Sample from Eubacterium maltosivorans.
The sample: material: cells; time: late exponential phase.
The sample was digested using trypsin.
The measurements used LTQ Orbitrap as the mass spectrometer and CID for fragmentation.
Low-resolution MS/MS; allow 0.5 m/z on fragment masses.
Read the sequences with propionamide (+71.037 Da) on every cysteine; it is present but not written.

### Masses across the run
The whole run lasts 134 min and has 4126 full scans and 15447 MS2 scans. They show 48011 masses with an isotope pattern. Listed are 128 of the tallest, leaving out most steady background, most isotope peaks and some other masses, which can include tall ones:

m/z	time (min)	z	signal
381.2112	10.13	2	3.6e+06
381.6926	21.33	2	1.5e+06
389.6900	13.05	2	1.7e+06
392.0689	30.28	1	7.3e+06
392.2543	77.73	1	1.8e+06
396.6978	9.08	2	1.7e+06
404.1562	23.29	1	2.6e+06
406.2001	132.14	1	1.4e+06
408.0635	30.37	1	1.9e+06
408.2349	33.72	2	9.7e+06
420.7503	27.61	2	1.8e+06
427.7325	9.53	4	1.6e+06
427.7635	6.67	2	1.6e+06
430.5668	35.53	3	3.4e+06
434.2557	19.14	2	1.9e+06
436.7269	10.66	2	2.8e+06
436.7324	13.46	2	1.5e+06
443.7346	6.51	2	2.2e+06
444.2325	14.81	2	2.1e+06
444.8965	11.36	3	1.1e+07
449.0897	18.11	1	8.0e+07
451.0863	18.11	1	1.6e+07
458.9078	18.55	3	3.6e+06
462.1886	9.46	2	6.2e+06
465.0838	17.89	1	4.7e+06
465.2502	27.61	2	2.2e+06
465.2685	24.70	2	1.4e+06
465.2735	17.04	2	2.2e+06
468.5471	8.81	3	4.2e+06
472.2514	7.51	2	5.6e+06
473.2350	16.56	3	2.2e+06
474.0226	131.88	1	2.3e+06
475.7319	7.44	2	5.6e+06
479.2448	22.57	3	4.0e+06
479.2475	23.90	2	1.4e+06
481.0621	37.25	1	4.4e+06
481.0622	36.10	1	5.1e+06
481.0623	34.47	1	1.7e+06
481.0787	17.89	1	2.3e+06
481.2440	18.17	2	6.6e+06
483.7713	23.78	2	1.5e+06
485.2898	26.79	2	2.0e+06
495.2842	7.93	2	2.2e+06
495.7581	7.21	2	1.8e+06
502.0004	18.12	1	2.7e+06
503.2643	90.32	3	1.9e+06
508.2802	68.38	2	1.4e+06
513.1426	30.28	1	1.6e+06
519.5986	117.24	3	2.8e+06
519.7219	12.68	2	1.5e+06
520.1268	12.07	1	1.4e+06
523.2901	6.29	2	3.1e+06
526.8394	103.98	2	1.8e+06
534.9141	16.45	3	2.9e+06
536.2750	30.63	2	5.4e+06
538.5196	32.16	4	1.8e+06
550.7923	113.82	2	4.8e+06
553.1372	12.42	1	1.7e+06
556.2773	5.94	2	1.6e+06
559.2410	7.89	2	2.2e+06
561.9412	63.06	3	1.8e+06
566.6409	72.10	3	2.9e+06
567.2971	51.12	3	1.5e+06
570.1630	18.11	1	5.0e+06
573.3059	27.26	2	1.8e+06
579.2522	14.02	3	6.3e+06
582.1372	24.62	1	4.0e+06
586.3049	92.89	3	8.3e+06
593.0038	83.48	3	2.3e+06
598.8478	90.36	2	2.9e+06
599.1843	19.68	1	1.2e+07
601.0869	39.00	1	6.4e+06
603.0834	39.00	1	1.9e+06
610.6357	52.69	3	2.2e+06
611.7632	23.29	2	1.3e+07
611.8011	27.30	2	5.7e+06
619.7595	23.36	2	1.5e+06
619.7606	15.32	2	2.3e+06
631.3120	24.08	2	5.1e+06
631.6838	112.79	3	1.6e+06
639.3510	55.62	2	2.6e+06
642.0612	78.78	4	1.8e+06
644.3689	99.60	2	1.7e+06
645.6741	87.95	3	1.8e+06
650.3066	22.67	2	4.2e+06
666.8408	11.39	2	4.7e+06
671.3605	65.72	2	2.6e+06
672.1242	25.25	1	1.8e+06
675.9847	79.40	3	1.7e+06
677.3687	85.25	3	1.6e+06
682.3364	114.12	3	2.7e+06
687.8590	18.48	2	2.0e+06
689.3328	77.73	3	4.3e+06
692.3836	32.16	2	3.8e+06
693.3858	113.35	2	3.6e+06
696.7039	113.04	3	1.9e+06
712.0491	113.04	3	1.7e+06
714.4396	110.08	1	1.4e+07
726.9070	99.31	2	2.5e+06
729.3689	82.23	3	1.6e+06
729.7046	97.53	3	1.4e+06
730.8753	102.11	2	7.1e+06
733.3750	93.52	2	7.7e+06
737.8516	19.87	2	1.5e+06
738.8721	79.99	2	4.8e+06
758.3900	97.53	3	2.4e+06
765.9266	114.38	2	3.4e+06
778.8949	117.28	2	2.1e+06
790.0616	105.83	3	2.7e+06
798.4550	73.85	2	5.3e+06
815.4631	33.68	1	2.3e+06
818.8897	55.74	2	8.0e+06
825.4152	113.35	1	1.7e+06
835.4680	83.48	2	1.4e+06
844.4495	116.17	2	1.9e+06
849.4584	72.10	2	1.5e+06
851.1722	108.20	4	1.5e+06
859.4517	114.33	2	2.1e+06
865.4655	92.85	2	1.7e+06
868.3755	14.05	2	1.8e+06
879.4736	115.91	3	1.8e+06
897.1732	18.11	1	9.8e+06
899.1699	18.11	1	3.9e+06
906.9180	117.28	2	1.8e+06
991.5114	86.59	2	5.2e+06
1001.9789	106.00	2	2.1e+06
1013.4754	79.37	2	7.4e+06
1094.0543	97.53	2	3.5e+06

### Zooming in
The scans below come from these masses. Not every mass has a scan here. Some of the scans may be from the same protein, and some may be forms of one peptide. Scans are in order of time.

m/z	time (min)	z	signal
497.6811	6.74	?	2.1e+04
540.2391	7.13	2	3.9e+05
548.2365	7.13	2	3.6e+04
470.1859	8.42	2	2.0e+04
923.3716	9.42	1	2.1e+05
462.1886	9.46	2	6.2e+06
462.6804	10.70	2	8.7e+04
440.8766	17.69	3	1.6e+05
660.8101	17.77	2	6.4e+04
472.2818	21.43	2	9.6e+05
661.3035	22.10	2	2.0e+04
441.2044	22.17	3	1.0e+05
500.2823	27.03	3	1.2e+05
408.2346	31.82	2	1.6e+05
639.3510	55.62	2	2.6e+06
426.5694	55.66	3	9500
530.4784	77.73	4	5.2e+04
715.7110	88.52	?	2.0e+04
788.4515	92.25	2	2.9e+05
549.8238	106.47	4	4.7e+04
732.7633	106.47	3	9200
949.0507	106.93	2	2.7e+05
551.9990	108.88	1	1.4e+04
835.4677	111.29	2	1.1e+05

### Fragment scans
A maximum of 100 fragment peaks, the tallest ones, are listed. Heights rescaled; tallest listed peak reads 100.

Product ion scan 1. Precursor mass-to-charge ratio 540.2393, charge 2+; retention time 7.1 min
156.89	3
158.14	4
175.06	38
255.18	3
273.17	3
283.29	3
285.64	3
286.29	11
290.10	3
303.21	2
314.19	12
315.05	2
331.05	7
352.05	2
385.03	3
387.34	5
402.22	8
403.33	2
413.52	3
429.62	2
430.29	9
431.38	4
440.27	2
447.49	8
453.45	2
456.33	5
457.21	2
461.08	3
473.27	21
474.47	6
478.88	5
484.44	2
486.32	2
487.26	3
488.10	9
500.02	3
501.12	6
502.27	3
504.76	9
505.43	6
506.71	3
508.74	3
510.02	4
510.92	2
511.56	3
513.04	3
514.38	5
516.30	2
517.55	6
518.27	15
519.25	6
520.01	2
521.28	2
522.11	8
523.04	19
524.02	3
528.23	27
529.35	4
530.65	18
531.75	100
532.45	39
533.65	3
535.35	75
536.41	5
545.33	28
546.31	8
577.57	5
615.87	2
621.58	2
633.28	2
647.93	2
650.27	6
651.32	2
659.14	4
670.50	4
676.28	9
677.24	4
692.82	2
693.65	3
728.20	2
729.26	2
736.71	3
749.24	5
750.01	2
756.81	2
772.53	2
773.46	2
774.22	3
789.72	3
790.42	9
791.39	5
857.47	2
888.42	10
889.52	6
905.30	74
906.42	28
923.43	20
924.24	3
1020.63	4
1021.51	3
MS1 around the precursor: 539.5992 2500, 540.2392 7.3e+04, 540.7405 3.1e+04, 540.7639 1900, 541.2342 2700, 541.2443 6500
What each peak is:
158.14: y1-NH3
175.06: y1
290.10: y2
303.21: a2
314.19: b2-NH3
402.22: a3
430.29: b3
518.27: y4-NH3
519.25: y4-NH3 isotope
528.23: b4-NH3
529.35: b4-NH3 isotope
535.35: y4
536.41: y4 isotope
545.33: b4
546.31: b4 isotope
633.28: y5-NH3
650.27: y5
651.32: y5 isotope
676.28: b5
677.24: b5 isotope
790.42: b6
791.39: b6 isotope
888.42: b7-NH3
889.52: b7-NH3 isotope
905.30: b7
923.43: y7
924.24: y7 isotope
Sequences that fit:
1) RCVDMNDR 99%
Protein: Formate--tetrahydrofolate ligase (fhs, A0A4P9C900)

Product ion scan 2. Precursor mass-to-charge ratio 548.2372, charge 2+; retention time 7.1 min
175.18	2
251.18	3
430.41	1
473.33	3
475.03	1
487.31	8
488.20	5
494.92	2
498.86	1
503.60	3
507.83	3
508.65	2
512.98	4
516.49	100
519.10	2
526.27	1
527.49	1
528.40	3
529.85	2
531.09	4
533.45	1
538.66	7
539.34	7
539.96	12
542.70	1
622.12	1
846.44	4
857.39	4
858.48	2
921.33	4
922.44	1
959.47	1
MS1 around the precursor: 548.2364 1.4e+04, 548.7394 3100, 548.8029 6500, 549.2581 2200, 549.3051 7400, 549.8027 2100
What each peak is:
175.18: y1
528.40: b4-NH3
539.34: p-H2O++
Sequences that fit:
1) RCVDM[Oxidation]NDR 90%
Protein: Formate--tetrahydrofolate ligase (fhs, A0A4P9C900)

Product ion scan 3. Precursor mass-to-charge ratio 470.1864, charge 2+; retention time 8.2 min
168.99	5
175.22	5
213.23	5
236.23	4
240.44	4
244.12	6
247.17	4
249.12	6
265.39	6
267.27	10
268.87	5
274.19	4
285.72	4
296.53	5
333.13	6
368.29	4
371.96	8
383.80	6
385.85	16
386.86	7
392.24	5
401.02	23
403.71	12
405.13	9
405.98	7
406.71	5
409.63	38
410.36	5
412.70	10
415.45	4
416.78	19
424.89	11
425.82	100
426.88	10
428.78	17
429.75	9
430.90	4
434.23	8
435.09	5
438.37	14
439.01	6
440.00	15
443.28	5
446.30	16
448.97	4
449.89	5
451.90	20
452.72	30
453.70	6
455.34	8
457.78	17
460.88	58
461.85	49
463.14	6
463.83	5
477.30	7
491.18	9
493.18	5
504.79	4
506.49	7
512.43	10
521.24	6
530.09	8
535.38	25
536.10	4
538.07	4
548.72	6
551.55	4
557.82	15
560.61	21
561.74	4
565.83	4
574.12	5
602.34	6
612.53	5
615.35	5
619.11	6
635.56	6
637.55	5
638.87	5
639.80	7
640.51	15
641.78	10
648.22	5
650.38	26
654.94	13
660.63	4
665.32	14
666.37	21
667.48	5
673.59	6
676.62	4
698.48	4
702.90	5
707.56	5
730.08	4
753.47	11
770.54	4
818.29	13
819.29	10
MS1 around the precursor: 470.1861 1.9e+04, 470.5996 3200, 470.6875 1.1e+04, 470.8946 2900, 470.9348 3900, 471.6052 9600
What each peak is:
175.22: y1
274.19: b2
460.88: p-H2O++
650.38: b5
666.37: y5
667.48: y5 isotope
Sequences that fit:
1) CVDM[Oxidation]NDR 90%
Protein: Formate--tetrahydrofolate ligase (fhs, A0A4P9C900)

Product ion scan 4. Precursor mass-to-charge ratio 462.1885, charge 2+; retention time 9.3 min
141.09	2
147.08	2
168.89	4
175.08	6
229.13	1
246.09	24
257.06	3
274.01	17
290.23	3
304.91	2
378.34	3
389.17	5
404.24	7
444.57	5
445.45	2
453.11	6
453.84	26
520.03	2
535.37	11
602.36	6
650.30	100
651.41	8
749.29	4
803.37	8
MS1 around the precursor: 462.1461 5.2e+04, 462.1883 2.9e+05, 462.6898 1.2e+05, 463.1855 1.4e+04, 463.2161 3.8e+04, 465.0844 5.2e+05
Relative to scan 3, the neutral mass is about 16.00 Da lighter. The peaks in common include scan 3's b2 and y1. Shifted by that mass: that scan's y5 to 650.30.
What each peak is:
147.08: a1
175.08: y1
246.09: a2
274.01: b2
290.23: y2
389.17: b3
404.24: y3
453.11: p-H2O++
535.37: y4
650.30: y5
651.41: y5 isotope
Sequences that fit:
1) CVDMNDR 99%
Protein: Formate--tetrahydrofolate ligase (fhs, A0A4P9C900)

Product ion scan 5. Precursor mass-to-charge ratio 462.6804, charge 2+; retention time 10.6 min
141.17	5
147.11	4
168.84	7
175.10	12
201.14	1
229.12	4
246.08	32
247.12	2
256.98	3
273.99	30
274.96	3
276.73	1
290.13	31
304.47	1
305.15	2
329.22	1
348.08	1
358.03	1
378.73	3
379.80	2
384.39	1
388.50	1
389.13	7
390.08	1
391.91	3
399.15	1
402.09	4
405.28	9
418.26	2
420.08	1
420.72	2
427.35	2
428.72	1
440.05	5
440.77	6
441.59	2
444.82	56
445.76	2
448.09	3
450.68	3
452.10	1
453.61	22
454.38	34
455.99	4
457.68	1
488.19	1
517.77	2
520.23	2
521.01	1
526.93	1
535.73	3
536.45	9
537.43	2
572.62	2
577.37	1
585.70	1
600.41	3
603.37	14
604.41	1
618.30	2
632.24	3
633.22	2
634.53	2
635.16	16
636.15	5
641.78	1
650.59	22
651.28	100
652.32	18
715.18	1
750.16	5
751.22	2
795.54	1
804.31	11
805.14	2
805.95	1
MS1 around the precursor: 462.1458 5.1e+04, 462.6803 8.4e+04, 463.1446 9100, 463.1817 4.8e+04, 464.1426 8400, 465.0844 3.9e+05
Compared with scan 4, the neutral mass is about 0.98 Da heavier. Shared peaks include that scan's b2, b3, y1 and y2.
What each peak is:
147.11: a1
175.10: y1
246.08: a2
273.99: b2
290.13: y2
389.13: b3
390.08: b3 isotope
405.28: y3
453.61: p-H2O++
536.45: y4
537.43: y4 isotope
635.16: b5
636.15: b5 isotope
651.28: y5
652.32: y5 isotope
Sequences that fit:
1) CVDMN[Deamidated]DR 99%
Protein: Formate--tetrahydrofolate ligase (fhs, A0A4P9C900)

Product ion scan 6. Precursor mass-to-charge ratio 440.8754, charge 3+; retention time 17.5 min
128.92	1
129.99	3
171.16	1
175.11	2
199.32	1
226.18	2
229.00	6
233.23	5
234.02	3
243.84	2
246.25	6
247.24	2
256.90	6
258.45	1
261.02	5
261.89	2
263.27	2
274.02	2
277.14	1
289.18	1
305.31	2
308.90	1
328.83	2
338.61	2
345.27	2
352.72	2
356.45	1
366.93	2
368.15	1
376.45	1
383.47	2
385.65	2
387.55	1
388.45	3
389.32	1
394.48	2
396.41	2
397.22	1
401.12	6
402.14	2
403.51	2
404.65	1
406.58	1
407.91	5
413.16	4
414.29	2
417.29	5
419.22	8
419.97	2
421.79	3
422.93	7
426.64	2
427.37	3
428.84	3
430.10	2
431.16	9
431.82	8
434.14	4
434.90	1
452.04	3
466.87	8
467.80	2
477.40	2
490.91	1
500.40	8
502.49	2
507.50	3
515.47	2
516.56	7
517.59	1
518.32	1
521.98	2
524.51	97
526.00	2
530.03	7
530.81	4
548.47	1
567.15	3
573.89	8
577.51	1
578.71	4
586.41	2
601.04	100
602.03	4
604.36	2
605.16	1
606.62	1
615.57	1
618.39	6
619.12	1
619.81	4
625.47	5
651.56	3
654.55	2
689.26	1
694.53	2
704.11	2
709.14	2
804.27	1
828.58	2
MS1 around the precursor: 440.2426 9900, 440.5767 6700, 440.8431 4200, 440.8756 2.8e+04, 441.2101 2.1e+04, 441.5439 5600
What each peak is:
175.11: y1
274.02: b2
466.87: y7++
524.51: y8++
573.89: b9++ or y9++
Sequences that fit:
1) CVDMNDRQLR 80%
Protein: Formate--tetrahydrofolate ligase (fhs, A0A4P9C900), if the peptide is right

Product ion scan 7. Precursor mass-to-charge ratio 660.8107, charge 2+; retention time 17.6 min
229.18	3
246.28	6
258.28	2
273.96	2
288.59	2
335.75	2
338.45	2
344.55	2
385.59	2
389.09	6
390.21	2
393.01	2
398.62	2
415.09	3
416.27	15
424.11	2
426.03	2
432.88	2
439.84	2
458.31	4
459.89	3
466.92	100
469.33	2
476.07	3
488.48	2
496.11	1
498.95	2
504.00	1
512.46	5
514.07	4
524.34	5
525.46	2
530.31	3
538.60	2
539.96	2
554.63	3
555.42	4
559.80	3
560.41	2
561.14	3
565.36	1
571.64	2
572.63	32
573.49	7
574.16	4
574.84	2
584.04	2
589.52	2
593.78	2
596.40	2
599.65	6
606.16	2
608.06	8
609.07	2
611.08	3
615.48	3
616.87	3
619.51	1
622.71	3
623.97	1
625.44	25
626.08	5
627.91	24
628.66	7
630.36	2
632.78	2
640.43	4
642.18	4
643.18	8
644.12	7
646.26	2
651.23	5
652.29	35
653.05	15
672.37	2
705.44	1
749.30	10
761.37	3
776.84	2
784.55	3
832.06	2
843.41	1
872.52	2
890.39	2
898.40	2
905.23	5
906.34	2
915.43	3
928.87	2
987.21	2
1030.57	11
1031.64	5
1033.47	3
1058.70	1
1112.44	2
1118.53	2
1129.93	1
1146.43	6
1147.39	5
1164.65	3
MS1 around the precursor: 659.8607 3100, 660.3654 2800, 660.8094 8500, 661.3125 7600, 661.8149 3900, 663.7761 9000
What each peak is:
389.09: b3
390.21: b3 isotope
416.27: y3
466.92: y7++
572.63: y4
573.49: y4 isotope
749.30: b6
905.23: b7
906.34: b7 isotope
915.43: y7-NH3
1030.57: y8-NH3
1031.64: y8-NH3 isotope
1033.47: b8
Sequences that fit:
1) CVDMNDRQLR 99%
Protein: Formate--tetrahydrofolate ligase (fhs, A0A4P9C900)

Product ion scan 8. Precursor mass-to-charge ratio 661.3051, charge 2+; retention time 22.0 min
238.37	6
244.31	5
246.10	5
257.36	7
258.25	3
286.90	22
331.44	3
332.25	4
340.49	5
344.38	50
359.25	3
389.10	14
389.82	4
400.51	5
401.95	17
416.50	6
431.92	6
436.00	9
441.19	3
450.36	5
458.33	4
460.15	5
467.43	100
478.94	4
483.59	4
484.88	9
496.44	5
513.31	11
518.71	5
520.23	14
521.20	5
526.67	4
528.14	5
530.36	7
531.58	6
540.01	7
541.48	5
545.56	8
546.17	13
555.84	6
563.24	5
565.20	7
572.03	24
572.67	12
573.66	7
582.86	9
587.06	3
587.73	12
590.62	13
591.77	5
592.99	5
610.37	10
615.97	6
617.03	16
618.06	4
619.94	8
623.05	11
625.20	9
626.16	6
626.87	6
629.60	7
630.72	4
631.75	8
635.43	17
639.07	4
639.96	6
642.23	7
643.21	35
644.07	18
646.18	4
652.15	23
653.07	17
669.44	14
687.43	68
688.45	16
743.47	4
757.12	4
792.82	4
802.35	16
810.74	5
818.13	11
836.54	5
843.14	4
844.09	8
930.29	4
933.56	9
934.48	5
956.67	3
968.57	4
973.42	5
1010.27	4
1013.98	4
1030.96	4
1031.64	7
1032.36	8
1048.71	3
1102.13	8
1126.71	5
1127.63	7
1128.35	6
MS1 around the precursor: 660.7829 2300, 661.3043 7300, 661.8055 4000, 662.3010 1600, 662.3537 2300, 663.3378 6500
Compared with scan 5, the neutral mass is about 397.25 Da heavier. The peaks in common include that scan's b3 and b5. Shifted by that mass: that scan's y2 to 687.43 (y5 here), y3 to 802.35 (y6 here), y4 to 933.56 (y7 here).
What each peak is:
246.10: a2
344.38: y5++
389.10: b3
401.95: y6++
467.43: y7++
520.23: b4
521.20: b4 isotope
635.43: b5
652.15: p-H2O++
669.44: y5-H2O
687.43: y5
688.45: y5 isotope
802.35: y6
933.56: y7
934.48: y7 isotope
Sequences that fit:
1) CVDMN[Deamidated]DRQLR 98%
Protein: Formate--tetrahydrofolate ligase (fhs, A0A4P9C900)

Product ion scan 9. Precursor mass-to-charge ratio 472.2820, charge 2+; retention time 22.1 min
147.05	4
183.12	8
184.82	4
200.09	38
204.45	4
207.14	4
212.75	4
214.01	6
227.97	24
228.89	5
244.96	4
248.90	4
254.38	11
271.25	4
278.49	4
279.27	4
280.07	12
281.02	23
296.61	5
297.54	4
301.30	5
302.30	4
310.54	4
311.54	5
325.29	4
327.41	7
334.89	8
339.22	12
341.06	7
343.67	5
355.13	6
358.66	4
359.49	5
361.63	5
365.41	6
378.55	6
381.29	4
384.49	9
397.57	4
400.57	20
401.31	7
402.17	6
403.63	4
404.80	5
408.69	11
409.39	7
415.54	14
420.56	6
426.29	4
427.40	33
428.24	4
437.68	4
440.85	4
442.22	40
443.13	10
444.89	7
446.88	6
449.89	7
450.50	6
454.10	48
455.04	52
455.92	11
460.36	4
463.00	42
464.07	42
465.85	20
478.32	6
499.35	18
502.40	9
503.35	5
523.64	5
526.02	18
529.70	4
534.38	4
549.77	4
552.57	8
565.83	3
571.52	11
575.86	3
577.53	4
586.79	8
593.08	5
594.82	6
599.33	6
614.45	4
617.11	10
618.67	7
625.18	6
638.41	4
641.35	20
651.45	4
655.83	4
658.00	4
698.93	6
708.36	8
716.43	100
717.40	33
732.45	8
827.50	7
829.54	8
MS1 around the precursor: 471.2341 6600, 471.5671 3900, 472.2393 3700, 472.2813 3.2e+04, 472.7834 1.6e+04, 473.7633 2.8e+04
What each peak is:
147.05: y1
200.09: a2
227.97: b2
415.54: y8++
442.22: b4
443.13: b4 isotope
463.00: p-H2O++
499.35: b5
502.40: y5
599.33: y6-H2O
617.11: y6
641.35: a7
716.43: y7
717.40: y7 isotope
829.54: y8
Sequences that fit:
1) NIVDGLGKK 95%
Protein: Formate--tetrahydrofolate ligase (fhs, A0A4P9C900)

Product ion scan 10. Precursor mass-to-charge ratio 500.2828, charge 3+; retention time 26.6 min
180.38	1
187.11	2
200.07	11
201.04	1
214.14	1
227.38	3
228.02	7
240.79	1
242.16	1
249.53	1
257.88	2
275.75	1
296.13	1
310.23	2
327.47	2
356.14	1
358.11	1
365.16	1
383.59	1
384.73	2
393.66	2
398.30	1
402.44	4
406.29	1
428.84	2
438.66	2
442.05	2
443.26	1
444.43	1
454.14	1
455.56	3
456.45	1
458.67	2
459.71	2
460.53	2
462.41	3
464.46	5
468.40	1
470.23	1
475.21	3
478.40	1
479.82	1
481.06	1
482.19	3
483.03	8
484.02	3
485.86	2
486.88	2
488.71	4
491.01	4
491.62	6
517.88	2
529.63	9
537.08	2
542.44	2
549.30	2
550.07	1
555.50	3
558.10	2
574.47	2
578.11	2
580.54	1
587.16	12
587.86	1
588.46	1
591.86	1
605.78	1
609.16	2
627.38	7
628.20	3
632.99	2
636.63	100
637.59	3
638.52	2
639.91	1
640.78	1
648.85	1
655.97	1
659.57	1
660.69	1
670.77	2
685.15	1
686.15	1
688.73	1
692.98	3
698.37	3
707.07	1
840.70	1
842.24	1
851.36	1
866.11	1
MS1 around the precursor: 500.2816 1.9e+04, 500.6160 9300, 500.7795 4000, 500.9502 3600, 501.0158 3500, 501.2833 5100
What each peak is:
200.07: a2
228.02: b2
402.44: y4
482.19: b5-NH3
483.03: b10-H2O++
529.63: y11++
587.16: y12++
636.63: y13++
692.98: y14++
Sequences that fit:
1) NIVDGLGKKGDGAVR 99%
Protein: Formate--tetrahydrofolate ligase (fhs, A0A4P9C900)

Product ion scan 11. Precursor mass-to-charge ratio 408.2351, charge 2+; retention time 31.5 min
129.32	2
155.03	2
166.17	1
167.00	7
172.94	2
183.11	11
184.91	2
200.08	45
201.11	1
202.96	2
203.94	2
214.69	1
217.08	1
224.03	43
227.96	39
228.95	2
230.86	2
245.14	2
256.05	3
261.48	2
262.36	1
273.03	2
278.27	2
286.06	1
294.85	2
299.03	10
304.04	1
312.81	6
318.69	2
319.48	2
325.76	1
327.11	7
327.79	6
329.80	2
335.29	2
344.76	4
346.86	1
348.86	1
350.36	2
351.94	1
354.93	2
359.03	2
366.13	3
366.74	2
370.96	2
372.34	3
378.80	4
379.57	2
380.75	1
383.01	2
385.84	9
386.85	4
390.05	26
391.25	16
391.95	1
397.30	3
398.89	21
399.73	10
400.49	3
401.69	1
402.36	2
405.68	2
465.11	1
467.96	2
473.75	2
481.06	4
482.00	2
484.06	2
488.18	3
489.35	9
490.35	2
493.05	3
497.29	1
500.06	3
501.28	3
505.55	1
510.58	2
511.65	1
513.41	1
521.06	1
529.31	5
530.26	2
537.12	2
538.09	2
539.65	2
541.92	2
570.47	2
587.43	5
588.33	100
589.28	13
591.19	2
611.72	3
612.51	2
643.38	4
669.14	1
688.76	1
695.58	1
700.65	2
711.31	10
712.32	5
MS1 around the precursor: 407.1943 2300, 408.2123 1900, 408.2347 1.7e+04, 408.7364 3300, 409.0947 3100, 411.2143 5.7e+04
Relative to scan 9, the neutral mass is about 128.09 Da lighter. The peaks in common include scan 9's b2. Moved by the same mass: scan 9's y6 to 489.35 (y5 here), y7 to 588.33 (y6 here).
What each peak is:
200.08: a2
227.96: b2
299.03: a3 or y3-H2O
327.11: b3
489.35: y5
490.35: y5 isotope
588.33: y6
589.28: y6 isotope
Sequences that fit:
1) NIVDGLGK 70%
Protein: Formate--tetrahydrofolate ligase (fhs, A0A4P9C900), if the peptide is right

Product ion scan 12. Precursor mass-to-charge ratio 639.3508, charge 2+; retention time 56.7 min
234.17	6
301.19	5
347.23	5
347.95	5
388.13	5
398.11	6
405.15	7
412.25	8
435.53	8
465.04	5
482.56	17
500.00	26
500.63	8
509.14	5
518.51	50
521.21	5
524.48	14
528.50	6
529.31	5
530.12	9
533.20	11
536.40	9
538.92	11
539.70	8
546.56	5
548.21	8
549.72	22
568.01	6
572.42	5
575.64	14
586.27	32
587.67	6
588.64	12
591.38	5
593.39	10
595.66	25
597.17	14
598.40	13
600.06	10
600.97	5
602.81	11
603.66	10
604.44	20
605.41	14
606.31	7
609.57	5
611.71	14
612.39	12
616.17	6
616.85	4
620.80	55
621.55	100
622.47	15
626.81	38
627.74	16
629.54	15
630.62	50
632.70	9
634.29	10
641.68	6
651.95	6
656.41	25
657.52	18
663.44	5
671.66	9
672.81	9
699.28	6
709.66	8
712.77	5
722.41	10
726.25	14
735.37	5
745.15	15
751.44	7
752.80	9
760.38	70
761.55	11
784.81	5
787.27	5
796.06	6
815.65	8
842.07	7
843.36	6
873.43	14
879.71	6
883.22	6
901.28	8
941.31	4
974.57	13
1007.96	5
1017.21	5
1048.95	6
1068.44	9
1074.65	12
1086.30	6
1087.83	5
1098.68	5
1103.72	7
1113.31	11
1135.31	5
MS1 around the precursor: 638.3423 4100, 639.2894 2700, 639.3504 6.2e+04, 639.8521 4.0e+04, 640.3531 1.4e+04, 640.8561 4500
What each peak is:
234.17: y2
347.23: y3
405.15: b4
518.51: b5
533.20: y5
604.44: y6
630.62: p-H2O++
656.41: b7-H2O
760.38: y8
761.55: y8 isotope
873.43: y9
974.57: y10
Sequences that fit:
1) TTTTIGVADALSK 99%
Protein: Formate--tetrahydrofolate ligase (fhs, A0A4P9C900)

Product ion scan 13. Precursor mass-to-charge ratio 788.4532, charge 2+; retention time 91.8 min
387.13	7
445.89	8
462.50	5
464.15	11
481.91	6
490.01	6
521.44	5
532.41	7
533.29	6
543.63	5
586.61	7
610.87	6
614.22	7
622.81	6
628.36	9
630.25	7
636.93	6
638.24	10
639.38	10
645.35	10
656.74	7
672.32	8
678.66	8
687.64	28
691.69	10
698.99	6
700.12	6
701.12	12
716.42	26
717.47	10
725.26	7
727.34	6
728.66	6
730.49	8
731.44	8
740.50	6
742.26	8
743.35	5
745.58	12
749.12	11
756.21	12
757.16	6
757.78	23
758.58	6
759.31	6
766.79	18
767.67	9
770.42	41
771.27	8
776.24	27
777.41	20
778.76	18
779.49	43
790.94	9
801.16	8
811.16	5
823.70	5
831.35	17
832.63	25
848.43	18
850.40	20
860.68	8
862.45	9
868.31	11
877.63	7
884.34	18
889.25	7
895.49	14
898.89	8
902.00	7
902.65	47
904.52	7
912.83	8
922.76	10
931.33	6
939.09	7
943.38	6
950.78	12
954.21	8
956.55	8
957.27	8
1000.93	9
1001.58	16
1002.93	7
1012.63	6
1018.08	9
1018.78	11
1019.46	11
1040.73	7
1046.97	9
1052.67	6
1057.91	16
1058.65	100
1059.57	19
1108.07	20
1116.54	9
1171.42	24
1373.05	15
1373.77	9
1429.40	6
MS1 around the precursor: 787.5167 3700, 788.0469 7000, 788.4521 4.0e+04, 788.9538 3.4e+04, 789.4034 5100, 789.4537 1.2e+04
Relative to scan 12, the neutral mass is about 298.20 Da heavier. Shifted by that mass: scan 12's y2 to 532.41 (y5 here), y3 to 645.35 (y6 here), y5 to 831.35 (y8 here), y6 to 902.65 (y9 here), y8 to 1058.65 (y11 here).
What each peak is:
387.13: b4-H2O
532.41: y5
636.93: y13++
645.35: y6
687.64: y14++
716.42: y7
717.47: y7 isotope
727.34: b8-H2O
745.58: b8
779.49: p-H2O++
831.35: y8
902.65: y9
931.33: b10
1001.58: y10
1040.73: y11-H2O
1058.65: y11
1059.57: y11 isotope
1373.77: y14
Sequences that fit:
1) TTTTIGVADALSKLGK 99%
Protein: Formate--tetrahydrofolate ligase (fhs, A0A4P9C900)

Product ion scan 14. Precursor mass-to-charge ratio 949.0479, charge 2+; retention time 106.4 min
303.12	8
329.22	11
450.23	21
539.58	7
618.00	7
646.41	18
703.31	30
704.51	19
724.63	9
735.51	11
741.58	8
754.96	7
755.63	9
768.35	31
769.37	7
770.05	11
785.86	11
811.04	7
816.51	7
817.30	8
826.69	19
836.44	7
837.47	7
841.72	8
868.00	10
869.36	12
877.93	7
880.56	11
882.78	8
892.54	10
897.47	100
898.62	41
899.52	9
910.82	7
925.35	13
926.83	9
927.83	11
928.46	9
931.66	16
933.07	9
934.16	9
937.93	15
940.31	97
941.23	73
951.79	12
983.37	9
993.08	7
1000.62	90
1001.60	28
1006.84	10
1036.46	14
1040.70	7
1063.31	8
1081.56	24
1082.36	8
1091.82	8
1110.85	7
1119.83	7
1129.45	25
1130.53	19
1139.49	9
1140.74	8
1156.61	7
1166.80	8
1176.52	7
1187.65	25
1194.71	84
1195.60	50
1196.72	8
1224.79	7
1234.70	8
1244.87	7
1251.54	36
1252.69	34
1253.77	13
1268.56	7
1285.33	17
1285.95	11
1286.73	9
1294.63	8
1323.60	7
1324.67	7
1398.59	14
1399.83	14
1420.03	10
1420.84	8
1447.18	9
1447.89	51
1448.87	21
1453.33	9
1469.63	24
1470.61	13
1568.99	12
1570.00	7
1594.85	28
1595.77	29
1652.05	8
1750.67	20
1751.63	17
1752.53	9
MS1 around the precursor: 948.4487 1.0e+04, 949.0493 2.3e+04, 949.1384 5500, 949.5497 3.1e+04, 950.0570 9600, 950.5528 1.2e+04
What each peak is:
303.12: y3
329.22: b3
450.23: y4
646.41: y6
703.31: y7
735.51: y14++
768.35: b7
769.37: b7 isotope
816.51: y8
841.72: y16++
869.36: a8
880.56: b8-NH3
897.47: b8
898.62: b8 isotope
940.31: p-H2O++
1000.62: y10
1001.60: y10 isotope
1081.56: b10
1129.45: y11
1130.53: y11 isotope
1176.52: b11-H2O
1194.71: b11
1195.60: b11 isotope
1234.70: b12-NH3
1251.54: b12
1252.69: b12 isotope
1268.56: y12-NH3
1398.59: y13
1447.89: b14
1448.87: b14 isotope
1469.63: y14
1470.61: y14 isotope
1568.99: y15
1570.00: y15 isotope
1594.85: b15
1595.77: b15 isotope
1652.05: b16
Sequences that fit:
1) NTLVALREPSLGPVFGVK 99%
Protein: Formate--tetrahydrofolate ligase (fhs, A0A4P9C900)

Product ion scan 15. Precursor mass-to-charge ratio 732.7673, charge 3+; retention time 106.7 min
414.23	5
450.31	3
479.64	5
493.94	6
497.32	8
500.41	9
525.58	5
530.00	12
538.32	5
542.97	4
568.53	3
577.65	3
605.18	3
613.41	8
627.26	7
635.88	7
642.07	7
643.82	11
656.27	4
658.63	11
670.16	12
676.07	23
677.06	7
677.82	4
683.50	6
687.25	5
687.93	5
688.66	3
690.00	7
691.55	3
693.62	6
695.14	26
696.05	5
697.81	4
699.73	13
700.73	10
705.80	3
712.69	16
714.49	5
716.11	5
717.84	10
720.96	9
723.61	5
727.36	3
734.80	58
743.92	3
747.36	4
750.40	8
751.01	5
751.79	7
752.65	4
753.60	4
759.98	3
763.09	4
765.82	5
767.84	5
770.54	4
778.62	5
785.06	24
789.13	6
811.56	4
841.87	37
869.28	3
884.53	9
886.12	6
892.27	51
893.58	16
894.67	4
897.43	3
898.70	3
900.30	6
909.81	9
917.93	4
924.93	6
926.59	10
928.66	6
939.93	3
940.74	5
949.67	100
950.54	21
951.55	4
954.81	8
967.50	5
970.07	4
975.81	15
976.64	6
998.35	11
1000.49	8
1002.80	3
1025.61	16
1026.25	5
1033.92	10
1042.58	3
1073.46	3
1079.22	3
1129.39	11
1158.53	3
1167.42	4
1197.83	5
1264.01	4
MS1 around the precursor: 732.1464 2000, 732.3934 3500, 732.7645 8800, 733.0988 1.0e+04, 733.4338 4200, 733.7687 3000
Relative to scan 14, this peptide measures about 299.20 Da heavier. Recurring here: that scan's y4, y10, y11 and y16++.
What each peak is:
414.23: b4
450.31: y4
497.32: b5-H2O
643.82: y12++
676.07: y19+++
695.14: y20+++
699.73: y13++
727.36: b7
785.06: y15++
841.87: y16++
892.27: y17++
893.58: b9-H2O
894.67: b9-H2O isotope
949.67: y18++
1000.49: y10
1025.61: b20++
1129.39: y11
Sequences that fit:
1) LGKN[Deamidated]TLVALREPSLGPVFGVK 95%
Protein: Formate--tetrahydrofolate ligase (fhs, A0A4P9C900)

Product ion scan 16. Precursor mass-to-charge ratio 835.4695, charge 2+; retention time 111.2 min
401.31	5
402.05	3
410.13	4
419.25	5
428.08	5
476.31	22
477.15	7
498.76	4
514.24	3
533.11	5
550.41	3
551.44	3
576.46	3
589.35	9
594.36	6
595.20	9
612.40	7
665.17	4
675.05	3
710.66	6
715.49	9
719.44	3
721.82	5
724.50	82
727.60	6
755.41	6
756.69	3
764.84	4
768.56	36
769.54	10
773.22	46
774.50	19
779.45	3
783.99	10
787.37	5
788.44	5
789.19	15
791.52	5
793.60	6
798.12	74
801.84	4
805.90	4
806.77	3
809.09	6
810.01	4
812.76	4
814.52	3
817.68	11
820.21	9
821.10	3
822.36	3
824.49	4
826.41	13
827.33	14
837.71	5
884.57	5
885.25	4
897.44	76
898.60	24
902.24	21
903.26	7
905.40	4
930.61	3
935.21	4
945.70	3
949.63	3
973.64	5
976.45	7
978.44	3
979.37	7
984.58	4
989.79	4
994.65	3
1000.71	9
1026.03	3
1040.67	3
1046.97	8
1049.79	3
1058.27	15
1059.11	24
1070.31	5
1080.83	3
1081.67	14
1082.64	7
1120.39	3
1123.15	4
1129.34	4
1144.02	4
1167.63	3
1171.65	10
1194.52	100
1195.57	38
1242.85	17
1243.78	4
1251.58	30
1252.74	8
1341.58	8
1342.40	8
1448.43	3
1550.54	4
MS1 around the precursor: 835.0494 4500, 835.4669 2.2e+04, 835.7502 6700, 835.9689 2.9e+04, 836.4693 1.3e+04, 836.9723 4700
Against scan 14, the neutral mass is about 227.16 Da lighter. Recurring here: that scan's b7, b8, b10, b11 and b12. Shifted by that mass: scan 14's y6 to 419.25 (y4 here), y7 to 476.31 (y5 here), y8 to 589.35 (y6 here), y10 to 773.22 (y8 here), y11 to 902.24 (y9 here).
What each peak is:
410.13: b4-H2O
419.25: y4
428.08: b4
476.31: y5
477.15: y5 isotope
589.35: y6
594.36: b6-H2O
595.20: b6-NH3
612.40: b6
724.50: b14++
755.41: y8-H2O
768.56: b7
769.54: b7 isotope
773.22: y8
798.12: b15++
826.41: p-H2O++
827.33: p-NH3++
897.44: b8
898.60: b8 isotope
902.24: y9
903.26: y9 isotope
976.45: b9-H2O
994.65: b9
1058.27: y10
1081.67: b10
1082.64: b10 isotope
1171.65: y11
1194.52: b11
1195.57: b11 isotope
1242.85: y12
1243.78: y12 isotope
1251.58: b12
1252.74: b12 isotope
1341.58: y13
Sequences that fit:
1) NTLVALREPSLGPVFG 99%
Protein: Formate--tetrahydrofolate ligase (fhs, A0A4P9C900)

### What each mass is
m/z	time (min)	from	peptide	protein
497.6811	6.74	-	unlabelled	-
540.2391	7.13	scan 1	RCVDMNDR	fhs
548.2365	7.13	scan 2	RCVDM[Oxidation]NDR	fhs
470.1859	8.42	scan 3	CVDM[Oxidation]NDR	fhs
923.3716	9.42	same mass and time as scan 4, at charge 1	CVDMNDR	fhs
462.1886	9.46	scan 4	CVDMNDR	fhs
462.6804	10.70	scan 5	CVDMN[Deamidated]DR	fhs
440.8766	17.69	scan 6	CVDMNDRQLR (uncertain)	fhs, if the peptide is right
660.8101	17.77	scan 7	CVDMNDRQLR	fhs
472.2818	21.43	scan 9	NIVDGLGKK	fhs
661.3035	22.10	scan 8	CVDMN[Deamidated]DRQLR	fhs
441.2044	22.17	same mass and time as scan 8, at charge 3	CVDMN[Deamidated]DRQLR	fhs
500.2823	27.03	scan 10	NIVDGLGKKGDGAVR	fhs
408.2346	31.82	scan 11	NIVDGLGK (uncertain)	fhs, if the peptide is right
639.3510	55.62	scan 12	TTTTIGVADALSK	fhs
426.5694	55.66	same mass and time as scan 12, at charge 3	TTTTIGVADALSK	fhs
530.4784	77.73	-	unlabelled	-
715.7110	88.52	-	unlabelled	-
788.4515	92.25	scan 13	TTTTIGVADALSKLGK	fhs
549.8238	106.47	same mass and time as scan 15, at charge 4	LGKN[Deamidated]TLVALREPSLGPVFGVK	fhs
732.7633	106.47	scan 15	LGKN[Deamidated]TLVALREPSLGPVFGVK	fhs
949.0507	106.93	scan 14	NTLVALREPSLGPVFGVK	fhs
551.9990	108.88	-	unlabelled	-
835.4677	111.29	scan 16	NTLVALREPSLGPVFG	fhs

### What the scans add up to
- Scans 1, 2, 3, 4, 5, 7, 8, 9, 10, 12, 13, 14, 15 and 16: 10 peptides of Formate--tetrahydrofolate ligase (fhs, A0A4P9C900). These scans cover residues 73-106 and 166-191 of its 559 residues. Scans 6 and 11 may belong here too.